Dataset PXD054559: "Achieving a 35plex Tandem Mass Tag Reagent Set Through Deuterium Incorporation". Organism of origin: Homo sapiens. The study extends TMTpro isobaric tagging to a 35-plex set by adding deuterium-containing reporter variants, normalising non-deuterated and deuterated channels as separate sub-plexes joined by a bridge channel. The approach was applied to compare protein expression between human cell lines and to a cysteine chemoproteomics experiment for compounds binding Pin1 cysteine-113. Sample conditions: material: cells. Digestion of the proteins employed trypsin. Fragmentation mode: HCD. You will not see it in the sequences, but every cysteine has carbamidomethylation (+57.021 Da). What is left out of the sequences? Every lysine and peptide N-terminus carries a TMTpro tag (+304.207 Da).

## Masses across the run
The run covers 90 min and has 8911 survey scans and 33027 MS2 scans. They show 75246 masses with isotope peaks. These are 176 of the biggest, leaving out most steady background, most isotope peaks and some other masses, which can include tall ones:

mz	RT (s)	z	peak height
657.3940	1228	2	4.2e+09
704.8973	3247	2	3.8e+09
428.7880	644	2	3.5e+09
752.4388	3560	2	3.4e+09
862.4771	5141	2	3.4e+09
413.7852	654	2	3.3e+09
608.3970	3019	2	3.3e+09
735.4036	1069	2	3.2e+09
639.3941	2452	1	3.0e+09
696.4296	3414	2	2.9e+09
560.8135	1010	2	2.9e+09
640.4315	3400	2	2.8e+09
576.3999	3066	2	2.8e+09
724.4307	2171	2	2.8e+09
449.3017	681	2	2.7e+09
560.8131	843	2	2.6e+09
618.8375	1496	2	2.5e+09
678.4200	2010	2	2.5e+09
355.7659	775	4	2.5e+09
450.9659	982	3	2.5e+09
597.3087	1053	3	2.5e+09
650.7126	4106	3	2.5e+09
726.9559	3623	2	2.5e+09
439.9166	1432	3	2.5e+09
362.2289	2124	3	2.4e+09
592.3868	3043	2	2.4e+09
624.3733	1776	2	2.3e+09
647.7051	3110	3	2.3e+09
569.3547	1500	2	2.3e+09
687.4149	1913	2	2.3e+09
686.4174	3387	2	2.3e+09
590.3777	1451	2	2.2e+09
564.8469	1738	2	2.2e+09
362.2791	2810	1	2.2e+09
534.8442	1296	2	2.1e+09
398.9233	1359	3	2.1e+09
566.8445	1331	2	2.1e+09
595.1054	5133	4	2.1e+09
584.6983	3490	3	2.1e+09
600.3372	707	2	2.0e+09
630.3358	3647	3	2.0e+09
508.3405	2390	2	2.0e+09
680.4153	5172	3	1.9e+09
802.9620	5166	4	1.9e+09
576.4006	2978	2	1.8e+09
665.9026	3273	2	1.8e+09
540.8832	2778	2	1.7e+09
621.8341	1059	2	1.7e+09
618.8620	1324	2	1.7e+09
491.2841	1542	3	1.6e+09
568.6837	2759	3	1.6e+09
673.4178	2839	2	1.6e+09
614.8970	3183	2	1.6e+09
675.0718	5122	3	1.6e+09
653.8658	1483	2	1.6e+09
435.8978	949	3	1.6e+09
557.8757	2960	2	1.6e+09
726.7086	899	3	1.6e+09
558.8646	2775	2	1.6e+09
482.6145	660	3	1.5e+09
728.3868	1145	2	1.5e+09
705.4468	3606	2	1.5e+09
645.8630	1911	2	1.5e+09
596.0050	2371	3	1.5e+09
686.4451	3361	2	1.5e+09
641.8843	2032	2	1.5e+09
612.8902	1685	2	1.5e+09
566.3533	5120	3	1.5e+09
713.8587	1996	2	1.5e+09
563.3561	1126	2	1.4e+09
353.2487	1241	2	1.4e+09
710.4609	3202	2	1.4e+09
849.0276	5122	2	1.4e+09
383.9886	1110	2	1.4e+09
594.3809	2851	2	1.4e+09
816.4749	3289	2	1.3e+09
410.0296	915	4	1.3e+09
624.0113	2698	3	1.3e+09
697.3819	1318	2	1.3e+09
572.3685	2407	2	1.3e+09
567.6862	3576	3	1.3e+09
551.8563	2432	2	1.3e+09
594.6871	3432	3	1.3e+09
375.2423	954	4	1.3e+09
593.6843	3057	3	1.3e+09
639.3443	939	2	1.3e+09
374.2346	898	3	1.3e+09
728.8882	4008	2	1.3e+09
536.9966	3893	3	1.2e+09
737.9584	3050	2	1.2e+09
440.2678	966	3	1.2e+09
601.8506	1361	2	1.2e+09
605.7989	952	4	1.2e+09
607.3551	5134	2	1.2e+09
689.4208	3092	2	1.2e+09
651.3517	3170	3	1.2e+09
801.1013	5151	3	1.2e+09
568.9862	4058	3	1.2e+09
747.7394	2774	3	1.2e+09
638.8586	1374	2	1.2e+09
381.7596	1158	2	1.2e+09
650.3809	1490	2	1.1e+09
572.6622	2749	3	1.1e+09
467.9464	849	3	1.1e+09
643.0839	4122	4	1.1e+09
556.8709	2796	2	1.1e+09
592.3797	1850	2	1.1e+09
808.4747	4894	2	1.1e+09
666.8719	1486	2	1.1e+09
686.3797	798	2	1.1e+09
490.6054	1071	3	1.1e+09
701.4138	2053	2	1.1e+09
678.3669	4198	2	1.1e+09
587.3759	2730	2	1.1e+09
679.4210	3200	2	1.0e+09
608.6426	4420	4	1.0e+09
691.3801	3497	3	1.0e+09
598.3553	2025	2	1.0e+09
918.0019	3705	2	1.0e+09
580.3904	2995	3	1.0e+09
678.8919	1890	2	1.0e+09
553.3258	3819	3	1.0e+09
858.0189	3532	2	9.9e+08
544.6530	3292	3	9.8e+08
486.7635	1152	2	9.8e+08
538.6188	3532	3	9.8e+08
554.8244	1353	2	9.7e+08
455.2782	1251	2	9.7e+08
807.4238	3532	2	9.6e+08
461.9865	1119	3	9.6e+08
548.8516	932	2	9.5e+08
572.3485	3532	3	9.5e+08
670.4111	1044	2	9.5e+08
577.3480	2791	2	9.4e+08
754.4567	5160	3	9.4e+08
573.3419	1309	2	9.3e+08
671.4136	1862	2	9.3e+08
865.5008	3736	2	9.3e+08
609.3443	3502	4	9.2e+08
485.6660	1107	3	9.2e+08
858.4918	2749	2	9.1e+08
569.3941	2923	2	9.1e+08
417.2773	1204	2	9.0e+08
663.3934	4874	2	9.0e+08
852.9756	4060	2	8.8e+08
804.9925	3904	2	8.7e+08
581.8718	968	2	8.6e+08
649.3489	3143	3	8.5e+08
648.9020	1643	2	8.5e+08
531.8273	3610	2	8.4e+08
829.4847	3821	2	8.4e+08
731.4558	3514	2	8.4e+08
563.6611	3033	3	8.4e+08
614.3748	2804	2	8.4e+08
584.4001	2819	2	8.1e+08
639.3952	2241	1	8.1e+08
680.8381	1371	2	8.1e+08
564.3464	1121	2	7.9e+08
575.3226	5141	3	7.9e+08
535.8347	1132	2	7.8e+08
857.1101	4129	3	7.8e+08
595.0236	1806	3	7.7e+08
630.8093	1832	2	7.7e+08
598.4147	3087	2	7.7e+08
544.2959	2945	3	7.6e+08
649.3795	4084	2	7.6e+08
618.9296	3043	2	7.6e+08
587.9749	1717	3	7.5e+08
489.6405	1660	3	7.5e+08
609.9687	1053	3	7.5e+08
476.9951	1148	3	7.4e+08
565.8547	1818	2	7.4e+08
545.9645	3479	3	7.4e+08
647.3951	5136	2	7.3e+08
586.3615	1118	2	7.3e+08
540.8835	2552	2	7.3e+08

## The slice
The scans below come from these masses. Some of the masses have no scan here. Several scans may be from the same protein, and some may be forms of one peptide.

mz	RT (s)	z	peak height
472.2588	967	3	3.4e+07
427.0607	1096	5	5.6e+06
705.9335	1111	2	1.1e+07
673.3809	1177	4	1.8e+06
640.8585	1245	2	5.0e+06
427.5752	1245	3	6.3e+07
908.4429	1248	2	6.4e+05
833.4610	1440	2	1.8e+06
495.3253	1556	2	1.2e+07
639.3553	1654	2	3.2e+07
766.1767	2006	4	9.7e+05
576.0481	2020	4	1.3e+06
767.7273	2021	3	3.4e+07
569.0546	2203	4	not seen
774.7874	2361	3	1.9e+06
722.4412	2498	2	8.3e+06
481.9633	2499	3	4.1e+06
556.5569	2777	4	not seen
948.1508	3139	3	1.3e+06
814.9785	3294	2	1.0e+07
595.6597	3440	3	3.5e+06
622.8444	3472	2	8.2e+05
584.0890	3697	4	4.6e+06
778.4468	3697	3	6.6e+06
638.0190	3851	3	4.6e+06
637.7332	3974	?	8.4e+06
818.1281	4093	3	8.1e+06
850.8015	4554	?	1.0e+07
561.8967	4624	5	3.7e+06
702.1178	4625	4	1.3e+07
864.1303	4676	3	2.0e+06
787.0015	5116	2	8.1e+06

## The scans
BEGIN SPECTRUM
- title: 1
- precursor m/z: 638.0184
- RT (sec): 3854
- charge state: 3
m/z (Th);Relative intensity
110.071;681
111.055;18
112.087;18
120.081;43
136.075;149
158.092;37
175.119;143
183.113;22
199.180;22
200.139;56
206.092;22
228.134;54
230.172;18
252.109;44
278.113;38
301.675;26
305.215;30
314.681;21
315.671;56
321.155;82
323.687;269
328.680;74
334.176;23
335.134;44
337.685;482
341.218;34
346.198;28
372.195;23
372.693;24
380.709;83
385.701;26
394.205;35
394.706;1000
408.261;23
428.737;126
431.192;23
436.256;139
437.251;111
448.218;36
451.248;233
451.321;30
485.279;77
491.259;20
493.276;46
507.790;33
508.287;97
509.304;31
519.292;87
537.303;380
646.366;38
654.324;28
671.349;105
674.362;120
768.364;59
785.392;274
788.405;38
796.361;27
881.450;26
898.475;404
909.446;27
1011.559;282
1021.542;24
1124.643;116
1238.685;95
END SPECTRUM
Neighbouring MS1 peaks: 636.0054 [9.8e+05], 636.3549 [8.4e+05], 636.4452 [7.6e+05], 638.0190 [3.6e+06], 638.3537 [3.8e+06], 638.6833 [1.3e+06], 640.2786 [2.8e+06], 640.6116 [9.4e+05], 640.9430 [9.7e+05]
Identified fragments:
- 175.119: y1 +R
- 508.287: y4 +GLY
- 671.349: y5 +Y
- 785.392: y6 +N
- 898.475: y7 +L
- 1011.559: y8 +L
- 1124.643: y9 +L
- 1238.685: y10 +N
- 436.256: b1 +M
- 537.303: b2 +T
- 674.362: b3 +H
- 337.685: b3++
- 788.405: b4 +N
- 394.706: b4++
- 451.248: b5++ +L
- 507.790: b6++ +L
- 158.092: y1-NH3
- 321.155: y2-NH3
- 491.259: y4-NH3
- 654.324: y5-NH3
- 768.364: y6-NH3
- 881.450: y7-NH3
- 519.292: b2-H2O
- 328.680: b3-H2O++
- 385.701: b4-H2O++
- 408.261: a1
- 509.304: a2
- 646.366: a3
- 200.139: int. NL-CO
- 228.134: int. NL
- 252.109: int. HN
- 278.113: int. NY
- 334.176: int. YGL
- 335.134: int. NYG
- 341.218: int. NLL
- 448.218: int. LNYG
- 110.071: H immonium
- 112.087: R-NH3 immonium
- 136.075: Y immonium
- 305.215: tag ion
Proposed peptide: MTHNLLLNYGLYR, 0.99
Source protein: Histone deacetylase 2 (HDAC2, Q92769) (or a close relative)

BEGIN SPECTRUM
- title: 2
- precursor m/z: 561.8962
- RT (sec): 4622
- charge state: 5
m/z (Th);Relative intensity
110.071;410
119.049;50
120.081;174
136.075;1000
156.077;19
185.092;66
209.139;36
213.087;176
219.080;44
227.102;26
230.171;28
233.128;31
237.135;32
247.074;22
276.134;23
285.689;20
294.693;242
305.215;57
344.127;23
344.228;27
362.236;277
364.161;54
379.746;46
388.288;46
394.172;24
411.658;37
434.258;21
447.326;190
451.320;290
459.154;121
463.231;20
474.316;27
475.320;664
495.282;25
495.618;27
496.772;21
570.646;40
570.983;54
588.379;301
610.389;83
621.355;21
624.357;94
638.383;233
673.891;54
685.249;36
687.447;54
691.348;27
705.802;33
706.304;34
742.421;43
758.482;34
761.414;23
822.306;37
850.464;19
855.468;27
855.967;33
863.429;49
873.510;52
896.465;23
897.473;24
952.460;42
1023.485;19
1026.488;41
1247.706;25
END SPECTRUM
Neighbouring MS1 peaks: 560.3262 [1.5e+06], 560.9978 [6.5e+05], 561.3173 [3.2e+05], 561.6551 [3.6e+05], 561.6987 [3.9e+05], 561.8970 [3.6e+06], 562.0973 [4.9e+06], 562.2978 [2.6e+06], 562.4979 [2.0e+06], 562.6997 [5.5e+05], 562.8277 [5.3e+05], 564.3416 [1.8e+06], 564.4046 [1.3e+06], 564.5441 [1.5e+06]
Identified fragments:
- 451.320: y1 +K
- 588.379: y2 +H
- 294.693: y2++
- 687.447: y3 +V
- 344.228: y3++
- 758.482: y4 +A
- 379.746: y4++
- 873.510: y5 +D
- 1247.706: y9
- 624.357: y9++
- 673.891: y10++ +V
- 742.421: y11++ +H
- 495.282: y11+++
- 855.468: y13++ +PE
- 570.646: y13+++
- 362.236: b1 +G
- 475.320: b2 +L
- 638.383: b3 +Y
- 850.464: b5 +PD
- 447.326: a2
- 610.389: a3
- 185.092: int. PD-CO
- 209.139: int. HV-CO
- 213.087: int. PD
- 219.080: int. DM-CO
- 227.102: int. PE
- 237.135: int. HV
- 247.074: int. DM
- 276.134: int. GAF
- 344.127: int. PDM
- 364.161: int. PEH
- 459.154: int. PDMD
- 463.231: int. PEHV
- 685.249: int. PDMDPE
- 110.071: H immonium
- 120.081: F immonium
- 136.075: Y immonium
- 305.215: tag ion
- 495.618: y11+++ iso1
- 570.983: y13+++ iso1
- 855.967: y13++ iso1
Proposed peptide: GLYPDMDPEHVGAFVDAVHK, 0.99
Source protein: Uroporphyrinogen decarboxylase (UROD, P06132)

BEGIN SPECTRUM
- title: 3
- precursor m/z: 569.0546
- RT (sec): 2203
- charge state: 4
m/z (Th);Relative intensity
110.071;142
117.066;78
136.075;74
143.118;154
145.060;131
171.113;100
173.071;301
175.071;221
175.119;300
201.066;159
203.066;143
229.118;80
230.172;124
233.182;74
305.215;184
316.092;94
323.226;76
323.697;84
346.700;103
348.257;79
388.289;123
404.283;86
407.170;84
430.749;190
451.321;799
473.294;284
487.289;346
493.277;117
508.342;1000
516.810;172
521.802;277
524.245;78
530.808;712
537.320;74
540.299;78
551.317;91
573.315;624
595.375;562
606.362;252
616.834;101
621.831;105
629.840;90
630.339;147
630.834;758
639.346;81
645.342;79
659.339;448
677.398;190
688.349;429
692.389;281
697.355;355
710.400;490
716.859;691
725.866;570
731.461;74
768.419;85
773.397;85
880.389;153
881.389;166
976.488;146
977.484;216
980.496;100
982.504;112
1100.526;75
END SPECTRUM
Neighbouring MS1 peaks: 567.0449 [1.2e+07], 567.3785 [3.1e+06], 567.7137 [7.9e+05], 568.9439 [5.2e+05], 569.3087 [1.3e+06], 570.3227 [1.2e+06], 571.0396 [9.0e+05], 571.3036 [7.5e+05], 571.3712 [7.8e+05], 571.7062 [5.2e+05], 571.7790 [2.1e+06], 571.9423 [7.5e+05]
Identified fragments:
- 451.321: y1 +K
- 508.342: y2 +G
- 595.375: y3 +S
- 710.400: y4 +D
- 430.749: b5++
- 487.289: b6++ +I
- 530.808: b7++ +S
- 697.355: b9++ +W[Dioxidation]D
- 725.866: b10++ +G
- 692.389: y4-H2O
- 346.700: y4-H2O++
- 521.802: b7-H2O++
- 630.834: b8-H2O++
- 688.349: b9-H2O++
- 716.859: b10-H2O++
- 773.397: b11-H2O++
- 117.066: int. SG-CO
- 143.118: int. GL-CO
- 145.060: int. SG
- 171.113: int. GL
- 175.071: int. DS-CO
- 203.066: int. DS
- 229.118: int. LD
- 305.215: tag ion
Proposed peptide: NRPTSISW[Dioxidation]DGLDSGK, 0.85
Source protein: Phosphatidylethanolamine-binding protein 1 (PEBP1, P30086)

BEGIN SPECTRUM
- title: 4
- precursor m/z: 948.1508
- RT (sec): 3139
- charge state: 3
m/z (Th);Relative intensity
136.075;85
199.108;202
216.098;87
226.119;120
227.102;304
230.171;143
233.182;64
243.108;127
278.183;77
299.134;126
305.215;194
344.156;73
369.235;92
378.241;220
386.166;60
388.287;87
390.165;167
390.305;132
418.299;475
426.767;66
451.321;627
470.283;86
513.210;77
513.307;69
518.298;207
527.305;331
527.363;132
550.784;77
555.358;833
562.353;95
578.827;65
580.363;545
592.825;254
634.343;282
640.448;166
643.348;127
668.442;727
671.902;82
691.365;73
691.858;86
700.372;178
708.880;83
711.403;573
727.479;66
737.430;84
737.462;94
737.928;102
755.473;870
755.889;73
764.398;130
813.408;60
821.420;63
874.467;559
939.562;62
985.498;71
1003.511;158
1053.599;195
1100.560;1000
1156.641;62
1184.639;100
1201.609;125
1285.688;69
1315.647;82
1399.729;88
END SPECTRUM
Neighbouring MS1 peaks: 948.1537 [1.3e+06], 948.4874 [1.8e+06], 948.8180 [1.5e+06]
Identified fragments:
- 451.321: y1 +K
- 580.363: y2 +E
- 711.403: y3 +M
- 874.467: y4 +Y
- 1003.511: y5 +E
- 1100.560: y6 +P
- 550.784: y6++
- 1201.609: y7 +T
- 1315.647: y8 +N
- 418.299: b1 +L
- 555.358: b2 +H
- 278.183: b2++
- 668.442: b3 +I
- 755.473: b4 +S
- 378.241: b4++
- 426.767: b5++ +P
- 939.562: b6 +S
- 470.283: b6++
- 1053.599: b7 +N
- 527.305: b7++
- 1184.639: b8 +M
- 592.825: b8++
- 1285.688: b9 +T
- 643.348: b9++
- 1399.729: b10 +N
- 700.372: b10++
- 764.398: b11++ +Q
- 821.420: b12++ +N
- 562.353: y2-H2O
- 985.498: y5-H2O
- 737.462: b4-H2O
- 369.235: b4-H2O++
- 518.298: b7-H2O++
- 634.343: b9-H2O++
- 691.365: b10-H2O++
- 691.858: b10-NH3++
- 755.889: b11-NH3++
- 390.305: a1
- 527.363: a2
- 640.448: a3
- 727.479: a4
- 1156.641: a8
- 199.108: int. TP
- 216.098: int. TN
- 227.102: int. PE
- 243.108: int. NQ
- 299.134: int. PSN
- 344.156: int. TNQ
- 386.166: int. SPSN
- 390.165: int. PEY
- 136.075: Y immonium
- 305.215: tag ion
Proposed peptide: LHISPSNMTNQNTPEYMEK, 0.99
Source protein: Histone deacetylase 2 (HDAC2, Q92769)

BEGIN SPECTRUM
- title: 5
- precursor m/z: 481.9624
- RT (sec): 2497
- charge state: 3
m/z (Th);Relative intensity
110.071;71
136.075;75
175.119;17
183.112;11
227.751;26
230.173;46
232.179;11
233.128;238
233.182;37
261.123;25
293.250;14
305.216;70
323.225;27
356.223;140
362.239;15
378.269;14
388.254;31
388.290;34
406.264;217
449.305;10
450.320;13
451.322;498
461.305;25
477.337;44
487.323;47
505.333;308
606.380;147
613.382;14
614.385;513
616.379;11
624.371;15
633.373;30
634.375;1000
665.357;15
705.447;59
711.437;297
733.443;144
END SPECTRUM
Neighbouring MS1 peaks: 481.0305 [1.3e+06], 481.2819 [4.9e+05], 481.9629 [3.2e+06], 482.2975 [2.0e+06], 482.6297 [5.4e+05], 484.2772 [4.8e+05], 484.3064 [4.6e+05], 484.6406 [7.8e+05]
Identified fragments:
- 451.322: y1 +K
- 614.385: y2 +Y
- 711.437: y3 +P
- 356.223: y3++
- 406.264: b1 +T
- 505.333: b2 +V
- 634.375: b3 +E
- 733.443: b4 +V
- 487.323: b2-H2O
- 378.269: a1
- 477.337: a2
- 606.380: a3
- 705.447: a4
- 233.128: int. PY-CO
- 261.123: int. PY
- 136.075: Y immonium
- 305.216: tag ion
Proposed peptide: TVEVPYK, 0.98
Source protein: GMP reductase 1 (GMPR, P36959)

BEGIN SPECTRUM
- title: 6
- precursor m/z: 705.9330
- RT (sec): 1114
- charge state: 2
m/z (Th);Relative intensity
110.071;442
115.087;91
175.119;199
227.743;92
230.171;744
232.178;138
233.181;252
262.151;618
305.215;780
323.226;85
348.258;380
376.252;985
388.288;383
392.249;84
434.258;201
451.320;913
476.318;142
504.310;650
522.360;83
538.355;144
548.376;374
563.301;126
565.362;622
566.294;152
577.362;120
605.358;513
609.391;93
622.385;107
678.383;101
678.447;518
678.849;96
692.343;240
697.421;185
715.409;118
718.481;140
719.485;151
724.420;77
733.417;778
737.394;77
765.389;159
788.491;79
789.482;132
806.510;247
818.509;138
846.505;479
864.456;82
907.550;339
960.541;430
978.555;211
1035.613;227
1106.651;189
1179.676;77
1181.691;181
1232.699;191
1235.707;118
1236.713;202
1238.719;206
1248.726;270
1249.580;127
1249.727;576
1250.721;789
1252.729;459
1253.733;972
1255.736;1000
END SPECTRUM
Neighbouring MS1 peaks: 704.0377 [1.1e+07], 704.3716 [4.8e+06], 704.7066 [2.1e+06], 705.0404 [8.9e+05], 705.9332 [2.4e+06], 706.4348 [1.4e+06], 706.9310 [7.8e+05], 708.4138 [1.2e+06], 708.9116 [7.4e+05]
Identified fragments:
- 451.320: y1 +K
- 565.362: y2 +N
- 678.447: y3 +L
- 806.510: y4 +Q
- 907.550: y5 +T
- 1035.613: y6 +Q
- 376.252: b1 +A
- 504.310: b2 +Q
- 605.358: b3 +T
- 733.417: b4 +Q
- 846.505: b5 +L
- 960.541: b6 +N
- 788.491: y4-H2O
- 789.482: y4-NH3
- 715.409: b4-H2O
- 348.258: a1
- 476.318: a2
- 577.362: a3
- 818.509: a5
- 697.421: precursor-NH3++
- 305.215: tag ion
Proposed peptide: AQTQLNK, 0.99
Source protein: DNA topoisomerase 2-beta (TOP2B, Q02880)

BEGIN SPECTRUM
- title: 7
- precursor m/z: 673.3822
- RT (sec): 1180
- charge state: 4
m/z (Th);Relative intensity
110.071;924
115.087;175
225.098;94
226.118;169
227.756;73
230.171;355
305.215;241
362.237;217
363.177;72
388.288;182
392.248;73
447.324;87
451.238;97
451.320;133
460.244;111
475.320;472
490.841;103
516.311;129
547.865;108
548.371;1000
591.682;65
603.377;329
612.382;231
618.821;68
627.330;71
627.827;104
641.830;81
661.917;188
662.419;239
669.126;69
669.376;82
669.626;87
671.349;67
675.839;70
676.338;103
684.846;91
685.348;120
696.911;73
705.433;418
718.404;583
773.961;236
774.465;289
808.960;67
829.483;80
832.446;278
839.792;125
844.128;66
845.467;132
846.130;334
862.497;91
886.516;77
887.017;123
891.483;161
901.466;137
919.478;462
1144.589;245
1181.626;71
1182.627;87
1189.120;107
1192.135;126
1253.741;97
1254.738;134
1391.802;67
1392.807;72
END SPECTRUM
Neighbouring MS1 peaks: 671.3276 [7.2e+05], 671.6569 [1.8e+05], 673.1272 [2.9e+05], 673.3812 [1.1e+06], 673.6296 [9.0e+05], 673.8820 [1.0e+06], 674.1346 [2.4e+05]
Identified fragments:
- 451.320: y1 +K
- 548.371: y2 +P
- 490.841: y3++ +K
- 547.865: y4++ +N
- 612.382: y5++ +E
- 661.917: y6++ +V
- 705.433: y7++ +S
- 773.961: y8++ +H
- 516.311: y8+++
- 886.516: y10++ +PQ
- 362.237: b1 +G
- 475.320: b2 +I
- 603.377: b3 +Q
- 718.404: b4 +D
- 832.446: b5 +N
- 919.478: b6 +S
- 1144.589: b8 +PQ
- 684.846: b10++ +HS
- 829.483: y9-NH3++
- 901.466: b6-H2O
- 675.839: b10-H2O++
- 447.324: a2
- 891.483: a6
- 669.126: precursor-NH3++++
- 225.098: int. HS
- 226.118: int. PQ
- 363.177: int. PQH
- 110.071: H immonium
- 305.215: tag ion
- 662.419: y6++ iso1
- 669.376: precursor-NH3++++ iso1
- 669.626: precursor-NH3++++ iso2
- 676.338: b10-H2O++ iso1
- 685.348: b10++ iso1
- 774.465: y8++ iso1
- 887.017: y10++ iso1
Proposed peptide: GIQDNSPQHSVENKPK, 0.99
Source protein: Coiled-coil domain-containing protein 138 (CCDC138, Q96M89)

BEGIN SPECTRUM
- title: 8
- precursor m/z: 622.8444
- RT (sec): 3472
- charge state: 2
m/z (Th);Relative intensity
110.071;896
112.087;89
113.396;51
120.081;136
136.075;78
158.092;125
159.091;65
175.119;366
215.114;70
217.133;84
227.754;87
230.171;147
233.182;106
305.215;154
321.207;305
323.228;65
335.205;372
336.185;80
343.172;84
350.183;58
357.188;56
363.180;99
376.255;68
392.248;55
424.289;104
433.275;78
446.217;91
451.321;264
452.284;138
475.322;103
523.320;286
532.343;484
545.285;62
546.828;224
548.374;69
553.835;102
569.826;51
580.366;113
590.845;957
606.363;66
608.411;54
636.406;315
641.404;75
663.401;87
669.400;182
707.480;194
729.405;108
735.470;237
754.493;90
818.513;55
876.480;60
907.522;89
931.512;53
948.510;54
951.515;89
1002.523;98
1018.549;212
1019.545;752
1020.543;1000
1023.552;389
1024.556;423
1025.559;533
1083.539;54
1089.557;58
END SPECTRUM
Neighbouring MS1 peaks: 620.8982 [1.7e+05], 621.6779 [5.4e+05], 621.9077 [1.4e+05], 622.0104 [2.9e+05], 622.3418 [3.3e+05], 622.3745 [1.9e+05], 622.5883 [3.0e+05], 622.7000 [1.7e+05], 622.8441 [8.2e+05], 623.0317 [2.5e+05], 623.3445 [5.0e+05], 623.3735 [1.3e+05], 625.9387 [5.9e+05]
Identified fragments:
- 175.119: y1 +R
- 363.180: y3 +MG
- 452.284: b1 +F
- 523.320: b2 +A
- 636.406: b3 +I
- 735.470: b4 +V
- 158.092: y1-NH3
- 215.114: y2-NH3
- 446.217: y4-CH4SO
- 545.285: y5-CH4SO
- 729.405: y7-CH4SO
- 818.513: b5-CH4SO
- 424.289: a1
- 608.411: a3
- 707.480: a4
- 590.845: precursor-CH4SO++
- 112.087: R-NH3 immonium
- 120.081: F immonium
- 305.215: tag ion
Proposed peptide: FAIVM[Oxidation]MGR, 0.90; else FAIVMM[Oxidation]GR, 0.05
Source protein: Ubiquitin carboxyl-terminal hydrolase 7 (USP7, Q93009)

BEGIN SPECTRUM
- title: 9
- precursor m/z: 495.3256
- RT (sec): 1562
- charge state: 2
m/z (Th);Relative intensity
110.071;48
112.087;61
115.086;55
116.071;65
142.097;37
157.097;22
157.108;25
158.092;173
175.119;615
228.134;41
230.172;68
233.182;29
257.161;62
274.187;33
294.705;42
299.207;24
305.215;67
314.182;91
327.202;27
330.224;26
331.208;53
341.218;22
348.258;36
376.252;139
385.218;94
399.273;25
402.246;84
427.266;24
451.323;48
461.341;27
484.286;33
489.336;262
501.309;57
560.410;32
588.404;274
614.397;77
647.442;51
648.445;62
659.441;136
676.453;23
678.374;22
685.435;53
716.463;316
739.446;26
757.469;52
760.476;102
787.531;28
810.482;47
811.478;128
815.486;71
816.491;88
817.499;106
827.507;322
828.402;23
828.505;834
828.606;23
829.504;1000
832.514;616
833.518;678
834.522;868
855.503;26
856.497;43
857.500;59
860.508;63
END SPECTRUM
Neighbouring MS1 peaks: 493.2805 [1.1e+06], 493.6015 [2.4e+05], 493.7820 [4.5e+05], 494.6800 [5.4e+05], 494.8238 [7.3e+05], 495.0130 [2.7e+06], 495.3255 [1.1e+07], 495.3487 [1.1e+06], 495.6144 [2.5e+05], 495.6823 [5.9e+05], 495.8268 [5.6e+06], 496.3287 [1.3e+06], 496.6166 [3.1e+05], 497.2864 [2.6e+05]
Identified fragments:
- 175.119: y1 +R
- 274.187: y2 +V
- 331.208: y3 +G
- 402.246: y4 +A
- 501.309: y5 +V
- 614.397: y6 +L
- 376.252: b1 +A
- 489.336: b2 +L
- 588.404: b3 +V
- 659.441: b4 +A
- 716.463: b5 +G
- 157.108: y1-H2O
- 158.092: y1-NH3
- 257.161: y2-NH3
- 314.182: y3-NH3
- 385.218: y4-NH3
- 484.286: y5-NH3
- 348.258: a1
- 461.341: a2
- 560.410: a3
- 228.134: int. VAG
- 327.202: int. VAGV
- 341.218: int. LVAG
- 112.087: R-NH3 immonium
- 305.215: tag ion
Proposed peptide: ALVAGVR, 0.99
Source protein: Mevalonate kinase (MVK, Q03426)

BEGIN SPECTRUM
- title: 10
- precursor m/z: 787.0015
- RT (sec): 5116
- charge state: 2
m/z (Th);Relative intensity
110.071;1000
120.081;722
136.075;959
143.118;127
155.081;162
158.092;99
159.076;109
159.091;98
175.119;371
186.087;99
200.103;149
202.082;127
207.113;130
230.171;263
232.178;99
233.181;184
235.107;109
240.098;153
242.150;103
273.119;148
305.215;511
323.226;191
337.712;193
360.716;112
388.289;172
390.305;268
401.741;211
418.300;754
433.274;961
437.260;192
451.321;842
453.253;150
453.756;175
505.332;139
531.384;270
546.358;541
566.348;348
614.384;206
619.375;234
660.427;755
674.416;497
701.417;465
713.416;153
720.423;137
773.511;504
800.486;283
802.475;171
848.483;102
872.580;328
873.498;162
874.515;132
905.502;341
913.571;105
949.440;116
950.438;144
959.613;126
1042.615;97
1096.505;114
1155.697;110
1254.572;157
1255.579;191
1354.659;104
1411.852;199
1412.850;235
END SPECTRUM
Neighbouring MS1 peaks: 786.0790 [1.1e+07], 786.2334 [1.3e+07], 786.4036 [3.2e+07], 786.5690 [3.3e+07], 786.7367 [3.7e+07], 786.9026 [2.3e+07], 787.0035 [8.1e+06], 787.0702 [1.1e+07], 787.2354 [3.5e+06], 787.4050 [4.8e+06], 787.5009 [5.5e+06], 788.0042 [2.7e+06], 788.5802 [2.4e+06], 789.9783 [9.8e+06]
Identified fragments:
- 451.321: y1 +K
- 614.384: y2 +Y
- 701.417: y3 +S
- 800.486: y4 +V
- 913.571: y5 +I
- 1042.615: y6 +E
- 1155.697: y7 +L
- 418.300: b1 +L
- 531.384: b2 +L
- 660.427: b3 +E
- 773.511: b4 +I
- 872.580: b5 +V
- 959.613: b6 +S
- 390.305: a1
- 136.075: Y immonium
- 305.215: tag ion
Proposed peptide: LLEIVSYK, 0.90
Source protein: Ubiquitin carboxyl-terminal hydrolase 7 (USP7, Q93009)

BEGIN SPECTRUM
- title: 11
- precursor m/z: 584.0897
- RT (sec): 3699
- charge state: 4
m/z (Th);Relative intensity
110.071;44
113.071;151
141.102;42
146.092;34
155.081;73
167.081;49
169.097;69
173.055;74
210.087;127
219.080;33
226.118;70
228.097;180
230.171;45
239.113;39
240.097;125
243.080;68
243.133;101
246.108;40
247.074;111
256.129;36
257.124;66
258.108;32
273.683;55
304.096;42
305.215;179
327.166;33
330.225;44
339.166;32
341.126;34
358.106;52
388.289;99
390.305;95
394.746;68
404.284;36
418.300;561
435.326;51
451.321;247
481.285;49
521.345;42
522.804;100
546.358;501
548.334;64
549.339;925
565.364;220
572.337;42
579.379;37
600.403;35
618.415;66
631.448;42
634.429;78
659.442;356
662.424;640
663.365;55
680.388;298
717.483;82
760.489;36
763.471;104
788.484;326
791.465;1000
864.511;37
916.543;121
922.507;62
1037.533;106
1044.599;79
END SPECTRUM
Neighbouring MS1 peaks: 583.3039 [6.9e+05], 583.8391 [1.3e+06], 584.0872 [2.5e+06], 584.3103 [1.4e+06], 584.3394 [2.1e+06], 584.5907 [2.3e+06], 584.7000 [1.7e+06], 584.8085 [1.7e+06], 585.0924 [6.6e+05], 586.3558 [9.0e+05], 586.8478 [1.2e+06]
Identified fragments:
- 451.321: y1 +K
- 565.364: y2 +N
- 680.388: y3 +D
- 864.511: y5 +AL
- 481.285: y6++ +P
- 418.300: b1 +L
- 546.358: b2 +Q
- 659.442: b3 +L
- 788.484: b4 +E
- 916.543: b5 +Q
- 1044.599: b6 +Q
- 548.334: y2-NH3
- 663.365: y3-NH3
- 390.305: a1
- 631.448: a3
- 760.489: a4
- 226.118: int. GPA
- 256.129: int. TGP
- 327.166: int. ATGP
- 305.215: tag ion
Proposed peptide: LQLEQQVATGPALDNK, 0.99
Source protein: Plexin-B2 (PLXNB2, O15031)

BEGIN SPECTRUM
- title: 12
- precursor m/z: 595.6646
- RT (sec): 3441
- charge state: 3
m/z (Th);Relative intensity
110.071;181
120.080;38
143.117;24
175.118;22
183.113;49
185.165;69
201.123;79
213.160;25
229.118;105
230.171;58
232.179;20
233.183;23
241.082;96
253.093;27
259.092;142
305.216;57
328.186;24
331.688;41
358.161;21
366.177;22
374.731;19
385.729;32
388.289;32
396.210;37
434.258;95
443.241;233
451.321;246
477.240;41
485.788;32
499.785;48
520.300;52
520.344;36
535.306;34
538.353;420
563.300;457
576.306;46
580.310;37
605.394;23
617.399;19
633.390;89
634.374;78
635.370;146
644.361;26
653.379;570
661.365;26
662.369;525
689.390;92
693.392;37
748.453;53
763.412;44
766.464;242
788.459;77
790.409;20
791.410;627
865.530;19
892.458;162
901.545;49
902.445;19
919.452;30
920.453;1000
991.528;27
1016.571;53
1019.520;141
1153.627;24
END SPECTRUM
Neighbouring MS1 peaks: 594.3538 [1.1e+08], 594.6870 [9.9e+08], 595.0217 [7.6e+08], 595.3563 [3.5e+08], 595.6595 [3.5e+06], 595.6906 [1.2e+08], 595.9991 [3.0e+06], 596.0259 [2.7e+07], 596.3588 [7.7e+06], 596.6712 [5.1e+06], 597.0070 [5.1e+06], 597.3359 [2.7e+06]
Identified fragments:
- 451.321: y1 +K
- 538.353: y2 +S
- 653.379: y3 +D
- 766.464: y4 +L
- 865.530: y5 +V
- 434.258: b1 +E
- 563.300: b2 +E
- 662.369: b3 +V
- 791.410: b4 +E
- 920.453: b5 +E
- 1019.520: b6 +V
- 520.344: y2-H2O
- 635.370: y3-H2O
- 748.453: y4-H2O
- 374.731: y4-H2O++
- 644.361: b3-H2O
- 902.445: b5-H2O
- 535.306: a2
- 634.374: a3
- 763.412: a4
- 892.458: a5
- 991.528: a6
- 185.165: int. VL-CO
- 201.123: int. EV-CO
- 213.160: int. VL
- 229.118: int. EV
- 241.082: int. EE-H2O
- 259.092: int. EE
- 328.186: int. VLD
- 358.161: int. EVE
- 305.216: tag ion
Proposed peptide: EEVEEVLDSK, 0.99
Source protein: Retinoic acid-induced protein 1 (RAI1, Q7Z5J4)
Probable second peptide in the scan: SQIHDIVLVGGSTR [z=3] - y1 175.118, y5 477.240, y6 576.306, b3 633.390, y7 689.390, y8 788.459, y9 901.545, y10 1016.571, y11 1153.627

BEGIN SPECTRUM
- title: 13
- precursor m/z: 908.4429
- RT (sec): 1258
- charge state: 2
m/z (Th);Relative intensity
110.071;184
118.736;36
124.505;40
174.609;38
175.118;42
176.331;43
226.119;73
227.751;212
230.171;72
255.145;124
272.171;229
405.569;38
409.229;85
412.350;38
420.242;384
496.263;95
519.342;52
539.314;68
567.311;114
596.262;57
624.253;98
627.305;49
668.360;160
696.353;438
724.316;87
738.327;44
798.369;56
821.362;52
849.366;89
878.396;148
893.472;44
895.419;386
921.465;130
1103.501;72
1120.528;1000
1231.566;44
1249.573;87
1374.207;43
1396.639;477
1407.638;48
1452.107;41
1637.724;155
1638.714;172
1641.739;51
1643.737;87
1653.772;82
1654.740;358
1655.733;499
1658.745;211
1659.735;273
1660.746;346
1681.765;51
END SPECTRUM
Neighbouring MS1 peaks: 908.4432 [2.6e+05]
Identified fragments:
- 175.118: y1 +R
- 272.171: y2 +P
- 409.229: y3 +H
- 496.263: y4 +S
- 627.305: y5 +M
- 798.369: y7 +GN
- 895.419: y8 +P
- 1120.528: y10 +PQ
- 1249.573: y11 +E
- 1396.639: y12 +F
- 420.242: b1 +D
- 567.311: b2 +F
- 696.353: b3 +E
- 921.465: b5 +PQ
- 1407.638: b10
- 1641.739: b12 +HP
- 255.145: y2-NH3
- 724.316: y6-NH3
- 878.396: y8-NH3
- 1103.501: y10-NH3
- 1231.566: y11-H2O
- 539.314: a2
- 668.360: a3
- 893.472: a5
- 226.119: int. PQ
- 624.253: int. PGNMSH
- 110.071: H immonium
Proposed peptide: DFEPQPGNMSHPR, 0.99
Source protein: Ubiquitin carboxyl-terminal hydrolase 7 (USP7, Q93009)

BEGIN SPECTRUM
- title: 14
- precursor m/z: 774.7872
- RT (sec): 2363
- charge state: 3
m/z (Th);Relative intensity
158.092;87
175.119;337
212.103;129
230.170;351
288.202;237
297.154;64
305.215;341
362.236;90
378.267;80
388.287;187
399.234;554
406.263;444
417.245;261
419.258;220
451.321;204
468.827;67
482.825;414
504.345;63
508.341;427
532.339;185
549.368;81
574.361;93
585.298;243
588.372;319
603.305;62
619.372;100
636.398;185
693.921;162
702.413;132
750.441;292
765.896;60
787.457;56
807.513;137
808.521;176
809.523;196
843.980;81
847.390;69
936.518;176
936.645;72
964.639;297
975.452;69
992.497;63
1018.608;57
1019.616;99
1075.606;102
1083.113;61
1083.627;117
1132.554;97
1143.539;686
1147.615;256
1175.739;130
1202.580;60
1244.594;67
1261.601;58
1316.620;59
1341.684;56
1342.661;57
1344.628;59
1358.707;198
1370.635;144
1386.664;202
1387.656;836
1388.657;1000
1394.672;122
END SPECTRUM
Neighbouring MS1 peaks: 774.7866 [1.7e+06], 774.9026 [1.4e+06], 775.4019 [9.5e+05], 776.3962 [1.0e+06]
Identified fragments:
- 451.321: y1 +K
- 508.341: y2 +G
- 636.398: y3 +Q
- 750.441: y4 +N
- 936.518: y5 +W
- 1147.615: y7 +PN
- 1358.707: y9 +PN
- 419.258: b1 +N
- 532.339: b2 +L
- 964.639: b3 +K
- 482.825: b3++
- 1175.739: b5 +PN
- 588.372: b5++
- 693.921: b7++ +PN
- 843.980: b9++ +WN
- 619.372: y3-NH3
- 1341.684: y9-NH3
- 504.345: a2
- 936.645: a3
- 305.215: tag ion
Proposed peptide: NLKPNPNWNQGK, 0.99
Source protein: BCL-6 corepressor (BCOR, Q6W2J9)

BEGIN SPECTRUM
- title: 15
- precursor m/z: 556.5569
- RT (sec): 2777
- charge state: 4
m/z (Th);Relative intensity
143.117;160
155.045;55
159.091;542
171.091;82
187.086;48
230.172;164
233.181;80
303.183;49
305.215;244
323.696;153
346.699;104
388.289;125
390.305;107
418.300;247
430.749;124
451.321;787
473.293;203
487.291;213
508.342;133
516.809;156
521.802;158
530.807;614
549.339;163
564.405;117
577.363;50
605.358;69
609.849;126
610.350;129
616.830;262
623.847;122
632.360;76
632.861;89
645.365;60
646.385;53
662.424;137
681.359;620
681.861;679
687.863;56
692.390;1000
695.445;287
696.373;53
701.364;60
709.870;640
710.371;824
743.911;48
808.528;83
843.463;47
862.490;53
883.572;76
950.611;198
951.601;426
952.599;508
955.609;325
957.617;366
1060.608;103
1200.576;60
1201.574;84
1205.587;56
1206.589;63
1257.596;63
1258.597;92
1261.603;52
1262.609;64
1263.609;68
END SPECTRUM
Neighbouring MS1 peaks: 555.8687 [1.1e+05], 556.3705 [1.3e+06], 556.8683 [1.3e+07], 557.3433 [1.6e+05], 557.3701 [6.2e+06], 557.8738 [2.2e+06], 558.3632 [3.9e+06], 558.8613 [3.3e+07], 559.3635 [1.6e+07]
Compared with scan 3, the neutral mass is about 49.99 Da lighter. The peaks in common include that scan's b5++, b6++, b7++, y1 and y2.
Identified fragments:
- 451.321: y1 +K
- 508.342: y2 +G
- 577.363: y3 +S[Dehydrated]
- 692.390: y4 +D
- 346.699: y4++
- 862.490: y6 +GL
- 430.749: b5++
- 487.291: b6++ +I
- 1060.608: b7 +S
- 530.807: b7++
- 623.847: b8++ +W
- 681.359: b9++ +D
- 709.870: b10++ +G
- 843.463: b5-NH3
- 521.802: b7-H2O++
- 701.364: b10-NH3++
- 159.091: W immonium
- 305.215: tag ion
- 681.861: b9++ iso1
- 710.371: b10++ iso1
Proposed peptide: NRPTSISWDGLDS[Dehydrated]GK, 0.75; else NRPTSISWDGLD[Dehydrated]SGK, 0.15
Source protein: Phosphatidylethanolamine-binding protein 1 (PEBP1, P30086)

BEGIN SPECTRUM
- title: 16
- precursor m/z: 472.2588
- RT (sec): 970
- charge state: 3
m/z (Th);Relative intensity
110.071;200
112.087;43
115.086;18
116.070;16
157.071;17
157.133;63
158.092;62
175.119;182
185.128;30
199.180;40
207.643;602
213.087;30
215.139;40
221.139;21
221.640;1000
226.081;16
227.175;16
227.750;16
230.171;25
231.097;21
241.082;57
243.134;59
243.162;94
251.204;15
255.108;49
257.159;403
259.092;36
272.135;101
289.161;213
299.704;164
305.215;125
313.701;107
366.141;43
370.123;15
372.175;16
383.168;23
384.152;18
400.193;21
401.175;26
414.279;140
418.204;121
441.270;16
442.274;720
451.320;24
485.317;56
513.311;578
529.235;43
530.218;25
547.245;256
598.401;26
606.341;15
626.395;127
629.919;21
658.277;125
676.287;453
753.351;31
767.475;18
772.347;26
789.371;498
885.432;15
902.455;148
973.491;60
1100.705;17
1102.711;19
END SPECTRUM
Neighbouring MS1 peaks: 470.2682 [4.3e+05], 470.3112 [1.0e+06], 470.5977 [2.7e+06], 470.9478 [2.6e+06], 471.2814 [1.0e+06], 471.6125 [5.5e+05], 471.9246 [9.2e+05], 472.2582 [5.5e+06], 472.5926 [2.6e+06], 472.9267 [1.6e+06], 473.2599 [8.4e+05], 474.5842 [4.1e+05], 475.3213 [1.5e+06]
Identified fragments:
- 175.119: y1 +R
- 289.161: y2 +N
- 418.204: y3 +E
- 547.245: y4 +E
- 676.287: y5 +E
- 789.371: y6 +L
- 902.455: y7 +L
- 973.491: y8 +A
- 442.274: b1 +H
- 221.640: b1++
- 513.311: b2 +A
- 257.159: b2++
- 626.395: b3 +L
- 313.701: b3++
- 158.092: y1-NH3
- 272.135: y2-NH3
- 400.193: y3-H2O
- 401.175: y3-NH3
- 529.235: y4-H2O
- 530.218: y4-NH3
- 658.277: y5-H2O
- 772.347: y6-NH3
- 885.432: y7-NH3
- 414.279: a1
- 485.317: a2
- 598.401: a3
- 157.133: int. AL-CO
- 185.128: int. AL
- 199.180: int. LL-CO
- 215.139: int. LE-CO
- 227.175: int. LL
- 231.097: int. EE-CO
- 241.082: int. EE-H2O
- 243.134: int. LE
- 259.092: int. EE
- 372.175: int. LEE
- 110.071: H immonium
- 112.087: R-NH3 immonium
- 305.215: tag ion
Proposed peptide: HALLEEENR, 0.99
Source protein: Plexin-B2 (PLXNB2, O15031)

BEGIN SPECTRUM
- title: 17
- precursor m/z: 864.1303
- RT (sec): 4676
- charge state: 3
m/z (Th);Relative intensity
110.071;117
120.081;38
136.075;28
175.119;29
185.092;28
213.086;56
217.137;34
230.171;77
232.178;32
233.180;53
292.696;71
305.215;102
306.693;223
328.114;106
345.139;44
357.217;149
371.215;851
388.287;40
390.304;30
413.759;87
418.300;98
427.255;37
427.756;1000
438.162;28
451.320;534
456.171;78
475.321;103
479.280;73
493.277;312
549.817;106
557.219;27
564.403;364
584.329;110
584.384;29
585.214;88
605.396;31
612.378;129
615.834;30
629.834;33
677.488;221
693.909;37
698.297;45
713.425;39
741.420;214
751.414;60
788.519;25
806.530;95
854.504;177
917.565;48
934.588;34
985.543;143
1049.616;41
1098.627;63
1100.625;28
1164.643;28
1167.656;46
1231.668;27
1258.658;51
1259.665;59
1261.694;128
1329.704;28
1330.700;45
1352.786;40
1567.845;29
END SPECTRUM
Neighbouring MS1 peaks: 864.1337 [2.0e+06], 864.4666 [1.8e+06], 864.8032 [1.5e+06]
Identified fragments:
- 451.320: y1 +K
- 564.403: y2 +L
- 677.488: y3 +L
- 806.530: y4 +E
- 934.588: y5 +Q
- 1049.616: y6 +D
- 1164.643: y7 +D
- 1261.694: y8 +P
- 418.300: b1 +L
- 475.321: b2 +G
- 612.378: b3 +H
- 306.693: b3++
- 741.420: b4 +E
- 371.215: b4++
- 854.504: b5 +L
- 427.756: b5++
- 985.543: b6 +M
- 493.277: b6++
- 1098.627: b7 +L
- 549.817: b7++
- 1258.658: b8 +C
- 629.834: b8++
- 1329.704: b9 +A
- 788.519: y4-H2O
- 917.565: y5-NH3
- 390.304: a1
- 584.384: a3
- 713.425: a4
- 185.092: int. PD-CO
- 213.086: int. PD
- 328.114: int. PDD
- 456.171: int. PDDQ
- 585.214: int. PDDQE
- 698.297: int. PDDQEL
- 110.071: H immonium
- 305.215: tag ion
- 1259.665: b8 iso1
Proposed peptide: LGHELMLCAPDDQELLK, 0.99
Source protein: HAUS augmin-like complex subunit 7 (HAUS7, Q99871)

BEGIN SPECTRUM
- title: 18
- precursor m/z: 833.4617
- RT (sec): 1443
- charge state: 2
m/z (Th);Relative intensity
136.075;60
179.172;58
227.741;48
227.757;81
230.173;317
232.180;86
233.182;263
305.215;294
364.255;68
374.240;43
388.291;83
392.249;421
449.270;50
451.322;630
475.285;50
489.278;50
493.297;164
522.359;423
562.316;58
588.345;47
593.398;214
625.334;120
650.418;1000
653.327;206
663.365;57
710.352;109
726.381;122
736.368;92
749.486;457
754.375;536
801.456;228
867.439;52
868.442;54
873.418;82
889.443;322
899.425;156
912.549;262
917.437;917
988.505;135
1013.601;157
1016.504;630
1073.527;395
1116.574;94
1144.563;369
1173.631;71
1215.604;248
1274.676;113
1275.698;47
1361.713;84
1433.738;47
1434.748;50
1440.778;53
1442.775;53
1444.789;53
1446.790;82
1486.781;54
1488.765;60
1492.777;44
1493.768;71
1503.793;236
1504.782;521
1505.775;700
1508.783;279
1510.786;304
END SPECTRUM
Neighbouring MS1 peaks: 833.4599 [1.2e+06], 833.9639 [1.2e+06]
Identified fragments:
- 451.322: y1 +K
- 522.359: y2 +A
- 593.398: y3 +A
- 650.418: y4 +G
- 749.486: y5 +V
- 912.549: y6 +Y
- 1013.601: y7 +T
- 1173.631: y8 +C
- 1274.676: y9 +T
- 392.249: b1 +S
- 493.297: b2 +T
- 653.327: b3 +C
- 754.375: b4 +T
- 917.437: b5 +Y
- 1016.504: b6 +V
- 1073.527: b7 +G
- 1144.563: b8 +A
- 1215.604: b9 +A
- 475.285: b2-H2O
- 736.368: b4-H2O
- 899.425: b5-H2O
- 364.255: a1
- 625.334: a3
- 726.381: a4
- 889.443: a5
- 1116.574: a8
- 136.075: Y immonium
- 305.215: tag ion
Proposed peptide: STCTYVGAAK, 0.99
Source protein: GMP reductase 1 (GMPR, P36959) (or a close relative)

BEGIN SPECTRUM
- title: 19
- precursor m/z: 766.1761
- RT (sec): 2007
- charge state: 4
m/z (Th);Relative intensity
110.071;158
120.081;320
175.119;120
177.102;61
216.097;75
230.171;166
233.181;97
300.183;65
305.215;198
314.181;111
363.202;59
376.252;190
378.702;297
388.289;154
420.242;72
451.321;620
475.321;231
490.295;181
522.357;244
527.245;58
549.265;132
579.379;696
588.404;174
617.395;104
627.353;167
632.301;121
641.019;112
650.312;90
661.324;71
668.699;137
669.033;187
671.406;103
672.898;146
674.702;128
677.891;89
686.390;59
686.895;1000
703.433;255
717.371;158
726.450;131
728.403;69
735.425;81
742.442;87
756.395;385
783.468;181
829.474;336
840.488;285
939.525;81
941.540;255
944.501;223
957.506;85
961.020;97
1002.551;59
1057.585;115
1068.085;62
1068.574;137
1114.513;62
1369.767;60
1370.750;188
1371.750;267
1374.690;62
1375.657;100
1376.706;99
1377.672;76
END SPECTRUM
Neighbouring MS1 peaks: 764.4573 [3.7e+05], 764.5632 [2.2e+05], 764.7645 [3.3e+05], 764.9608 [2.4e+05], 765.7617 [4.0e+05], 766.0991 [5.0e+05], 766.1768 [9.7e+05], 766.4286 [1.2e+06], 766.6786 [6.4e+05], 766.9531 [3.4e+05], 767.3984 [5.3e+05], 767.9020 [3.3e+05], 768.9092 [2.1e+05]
Identified fragments:
- 451.321: y1 +K
- 522.357: y2 +A
- 579.379: y3 +G
- 726.450: y4 +F
- 783.468: y5 +G
- 840.488: y6 +G
- 941.540: y7 +T
- 490.295: b2 +GQ
- 627.353: b3 +H
- 314.181: b3++
- 756.395: b4 +E
- 378.702: b4++
- 686.895: b7++ +PSK
- 735.425: b8++ +P
- 961.020: b13++
- 641.019: b13+++
- 674.702: b14+++ +T
- 677.891: b7-H2O++
- 1002.551: b14-H2O++
- 728.403: a4
- 216.097: int. TGG
- 363.202: int. PPPA
- 549.265: int. PPPAGE
- 617.395: int. PSK
- 110.071: H immonium
- 120.081: F immonium
- 305.215: tag ion
Proposed peptide: GQHEPSKPPPAGETVTGGFGAK, 0.99
Source protein: Coiled-coil domain-containing protein 86 (CCDC86, Q9H6F5)

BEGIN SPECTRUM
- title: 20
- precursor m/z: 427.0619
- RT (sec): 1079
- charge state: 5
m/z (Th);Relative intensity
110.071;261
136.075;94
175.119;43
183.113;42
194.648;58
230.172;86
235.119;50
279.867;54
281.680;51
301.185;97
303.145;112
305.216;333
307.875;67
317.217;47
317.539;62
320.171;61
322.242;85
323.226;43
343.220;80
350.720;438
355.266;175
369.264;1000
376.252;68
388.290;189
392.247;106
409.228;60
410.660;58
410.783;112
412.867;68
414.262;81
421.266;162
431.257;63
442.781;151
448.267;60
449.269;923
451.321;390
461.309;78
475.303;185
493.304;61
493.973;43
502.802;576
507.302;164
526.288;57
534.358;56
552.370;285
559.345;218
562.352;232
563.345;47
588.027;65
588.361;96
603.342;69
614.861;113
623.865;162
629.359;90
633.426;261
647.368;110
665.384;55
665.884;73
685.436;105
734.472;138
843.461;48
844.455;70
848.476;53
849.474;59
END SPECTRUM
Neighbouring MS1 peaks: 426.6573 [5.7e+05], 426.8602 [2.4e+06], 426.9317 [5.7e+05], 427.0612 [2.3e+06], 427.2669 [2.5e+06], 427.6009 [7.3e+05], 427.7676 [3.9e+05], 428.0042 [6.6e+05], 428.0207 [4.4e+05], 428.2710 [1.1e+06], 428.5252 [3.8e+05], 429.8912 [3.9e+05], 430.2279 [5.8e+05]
Identified fragments:
- 451.321: y1 +K
- 685.436: y3 +PH
- 343.220: y3++
- 421.266: y4++ +R
- 502.802: y5++ +Y
- 559.345: y6++ +I
- 623.865: y7++ +E
- 369.264: b1++ +K
- 442.781: b2++ +M[Oxidation]
- 507.302: b3++ +E
- 614.861: y7-H2O++
- 110.071: H immonium
- 136.075: Y immonium
- 305.216: tag ion
Proposed peptide: KM[Oxidation]EIYRPHK selected as M+1, 0.99
Source protein: Histone deacetylase 2 (HDAC2, Q92769) (or a close relative)

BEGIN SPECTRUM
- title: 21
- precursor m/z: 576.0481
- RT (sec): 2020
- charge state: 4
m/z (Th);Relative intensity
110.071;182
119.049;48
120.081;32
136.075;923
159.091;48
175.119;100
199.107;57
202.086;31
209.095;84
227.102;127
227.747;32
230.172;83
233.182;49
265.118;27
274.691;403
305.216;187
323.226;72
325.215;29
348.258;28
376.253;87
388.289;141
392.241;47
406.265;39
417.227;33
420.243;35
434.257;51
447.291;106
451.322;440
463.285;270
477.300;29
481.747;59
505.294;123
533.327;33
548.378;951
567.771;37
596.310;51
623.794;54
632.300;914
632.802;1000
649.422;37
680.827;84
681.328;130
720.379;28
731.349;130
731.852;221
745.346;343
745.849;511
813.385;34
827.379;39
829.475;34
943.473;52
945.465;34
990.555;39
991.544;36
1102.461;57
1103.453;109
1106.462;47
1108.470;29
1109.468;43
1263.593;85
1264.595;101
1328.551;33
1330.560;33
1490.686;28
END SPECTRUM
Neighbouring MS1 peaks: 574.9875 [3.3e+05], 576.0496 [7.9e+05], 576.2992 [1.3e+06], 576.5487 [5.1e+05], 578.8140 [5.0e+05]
Identified fragments:
- 451.322: y1 +K
- 548.378: y2 +P
- 274.691: y2++
- 649.422: y3 +T
- 325.215: y3++
- 417.227: b4++
- 481.747: b5++ +E
- 1263.593: b7 +WD
- 632.300: b7++
- 680.827: b8++ +P
- 745.346: b9++ +E
- 945.465: b5-NH3
- 623.794: b7-NH3++
- 199.107: int. TP
- 227.102: int. PE
- 265.118: int. YT
- 136.075: Y immonium
- 159.091: W immonium
- 305.216: tag ion
- 632.802: b7++ iso1
- 681.328: b8++ iso1
- 745.849: b9++ iso1
- 1264.595: b7 iso1
Proposed peptide: NREEEWDPEYTPK, 0.99
Source protein: Thyroid hormone receptor-associated protein 3 (THRAP3, Q9Y2W1)

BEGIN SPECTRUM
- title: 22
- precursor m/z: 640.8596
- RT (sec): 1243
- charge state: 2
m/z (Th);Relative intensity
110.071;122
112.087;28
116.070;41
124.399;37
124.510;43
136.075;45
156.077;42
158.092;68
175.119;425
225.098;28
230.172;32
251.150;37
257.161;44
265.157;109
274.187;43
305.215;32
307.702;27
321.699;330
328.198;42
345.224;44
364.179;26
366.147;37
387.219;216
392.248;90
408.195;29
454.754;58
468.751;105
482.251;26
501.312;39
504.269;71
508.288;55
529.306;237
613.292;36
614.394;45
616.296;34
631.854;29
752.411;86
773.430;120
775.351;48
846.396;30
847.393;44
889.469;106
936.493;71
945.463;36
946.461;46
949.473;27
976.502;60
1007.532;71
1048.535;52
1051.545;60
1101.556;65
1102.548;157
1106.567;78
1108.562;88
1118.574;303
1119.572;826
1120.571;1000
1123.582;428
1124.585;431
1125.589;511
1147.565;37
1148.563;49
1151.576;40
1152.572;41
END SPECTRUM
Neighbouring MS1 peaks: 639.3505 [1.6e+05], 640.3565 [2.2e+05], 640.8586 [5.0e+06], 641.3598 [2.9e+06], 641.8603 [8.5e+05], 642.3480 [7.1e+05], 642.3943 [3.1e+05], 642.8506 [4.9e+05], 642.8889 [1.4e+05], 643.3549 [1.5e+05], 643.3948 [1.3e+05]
Identified fragments:
- 175.119: y1 +R
- 274.187: y2 +V
- 345.224: y3 +A
- 508.288: y4 +Y
- 752.411: y6 +LM
- 889.469: y7 +H
- 392.248: b1 +S
- 529.306: b2 +H
- 773.430: b4 +LM
- 387.219: b4++
- 936.493: b5 +Y
- 468.751: b5++
- 1007.532: b6 +A
- 504.269: b6++
- 158.092: y1-NH3
- 257.161: y2-NH3
- 328.198: y3-NH3
- 501.312: a2
- 614.394: a3
- 631.854: precursor-H2O++
- 366.147: int. MYA
- 408.195: int. LMY
- 110.071: H immonium
- 112.087: R-NH3 immonium
- 136.075: Y immonium
- 305.215: tag ion
Proposed peptide: SHLMYAVR, 0.98
Source protein: TSC22 domain family protein 1 (TSC22D1, Q15714) (or a close relative)

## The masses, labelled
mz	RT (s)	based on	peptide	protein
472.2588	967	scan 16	HALLEEENR	PLXNB2
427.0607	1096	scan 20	KM[Oxidation]EIYRPHK selected as M+1	HDAC2 (or a close relative)
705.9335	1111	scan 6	AQTQLNK	TOP2B
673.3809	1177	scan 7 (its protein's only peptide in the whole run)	GIQDNSPQHSVENKPK	CCDC138 (rests on one peptide)
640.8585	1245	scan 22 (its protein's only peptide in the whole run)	SHLMYAVR	TSC22D1 (or a close relative) (rests on one peptide)
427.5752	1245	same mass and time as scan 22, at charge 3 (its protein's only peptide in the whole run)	SHLMYAVR	TSC22D1 (or a close relative) (rests on one peptide)
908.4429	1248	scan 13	DFEPQPGNMSHPR	USP7
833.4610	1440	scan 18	STCTYVGAAK	GMPR (or a close relative)
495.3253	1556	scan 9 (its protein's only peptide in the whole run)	ALVAGVR	MVK (rests on one peptide)
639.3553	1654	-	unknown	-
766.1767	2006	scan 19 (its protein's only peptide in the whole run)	GQHEPSKPPPAGETVTGGFGAK	CCDC86 (rests on one peptide)
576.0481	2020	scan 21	NREEEWDPEYTPK	THRAP3
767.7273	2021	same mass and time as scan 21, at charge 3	NREEEWDPEYTPK	THRAP3
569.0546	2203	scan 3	NRPTSISW[Dioxidation]DGLDSGK	PEBP1
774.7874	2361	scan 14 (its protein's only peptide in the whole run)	NLKPNPNWNQGK	BCOR (rests on one peptide)
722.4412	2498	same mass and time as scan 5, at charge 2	TVEVPYK	GMPR
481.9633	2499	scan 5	TVEVPYK	GMPR
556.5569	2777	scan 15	NRPTSISWDGLDS[Dehydrated]GK (site uncertain)	PEBP1
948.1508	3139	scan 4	LHISPSNMTNQNTPEYMEK	HDAC2
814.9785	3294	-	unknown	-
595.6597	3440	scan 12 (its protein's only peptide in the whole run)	EEVEEVLDSK	RAI1 (rests on one peptide)
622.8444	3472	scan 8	FAIVM[Oxidation]MGR (site uncertain)	USP7
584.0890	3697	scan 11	LQLEQQVATGPALDNK	PLXNB2
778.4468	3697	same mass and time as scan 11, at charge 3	LQLEQQVATGPALDNK	PLXNB2
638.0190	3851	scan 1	MTHNLLLNYGLYR	HDAC2 (or a close relative)
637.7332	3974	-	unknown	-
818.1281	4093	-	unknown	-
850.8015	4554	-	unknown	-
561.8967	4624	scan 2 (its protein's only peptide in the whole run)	GLYPDMDPEHVGAFVDAVHK	UROD (rests on one peptide)
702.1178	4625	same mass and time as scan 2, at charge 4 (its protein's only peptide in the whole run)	GLYPDMDPEHVGAFVDAVHK	UROD (rests on one peptide)
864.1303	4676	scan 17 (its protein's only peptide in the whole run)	LGHELMLCAPDDQELLK	HAUS7 (rests on one peptide)
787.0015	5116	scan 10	LLEIVSYK	USP7

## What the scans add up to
- Scans 1, 4 and 20: 3 peptides of Histone deacetylase 2 (HDAC2, Q92769). These scans cover residues 38-59 and 344-362 of its 488 residues. 2 of the peptides could also come from a close relative.
- Scans 5 and 18: 2 peptides of GMP reductase 1 (GMPR, P36959). These scans cover residues 292-298 and 314-323 of its 345 residues. 1 of the peptides could also come from a close relative.
- Scans 8, 10 and 13: 3 peptides of Ubiquitin carboxyl-terminal hydrolase 7 (USP7, Q93009). These scans cover residues 941-948, 1040-1047 and 1062-1074 of its 1102 residues.
- Scans 11 and 16: 2 peptides of Plexin-B2 (PLXNB2, O15031). These scans cover residues 61-76 and 1579-1587 of its 1838 residues.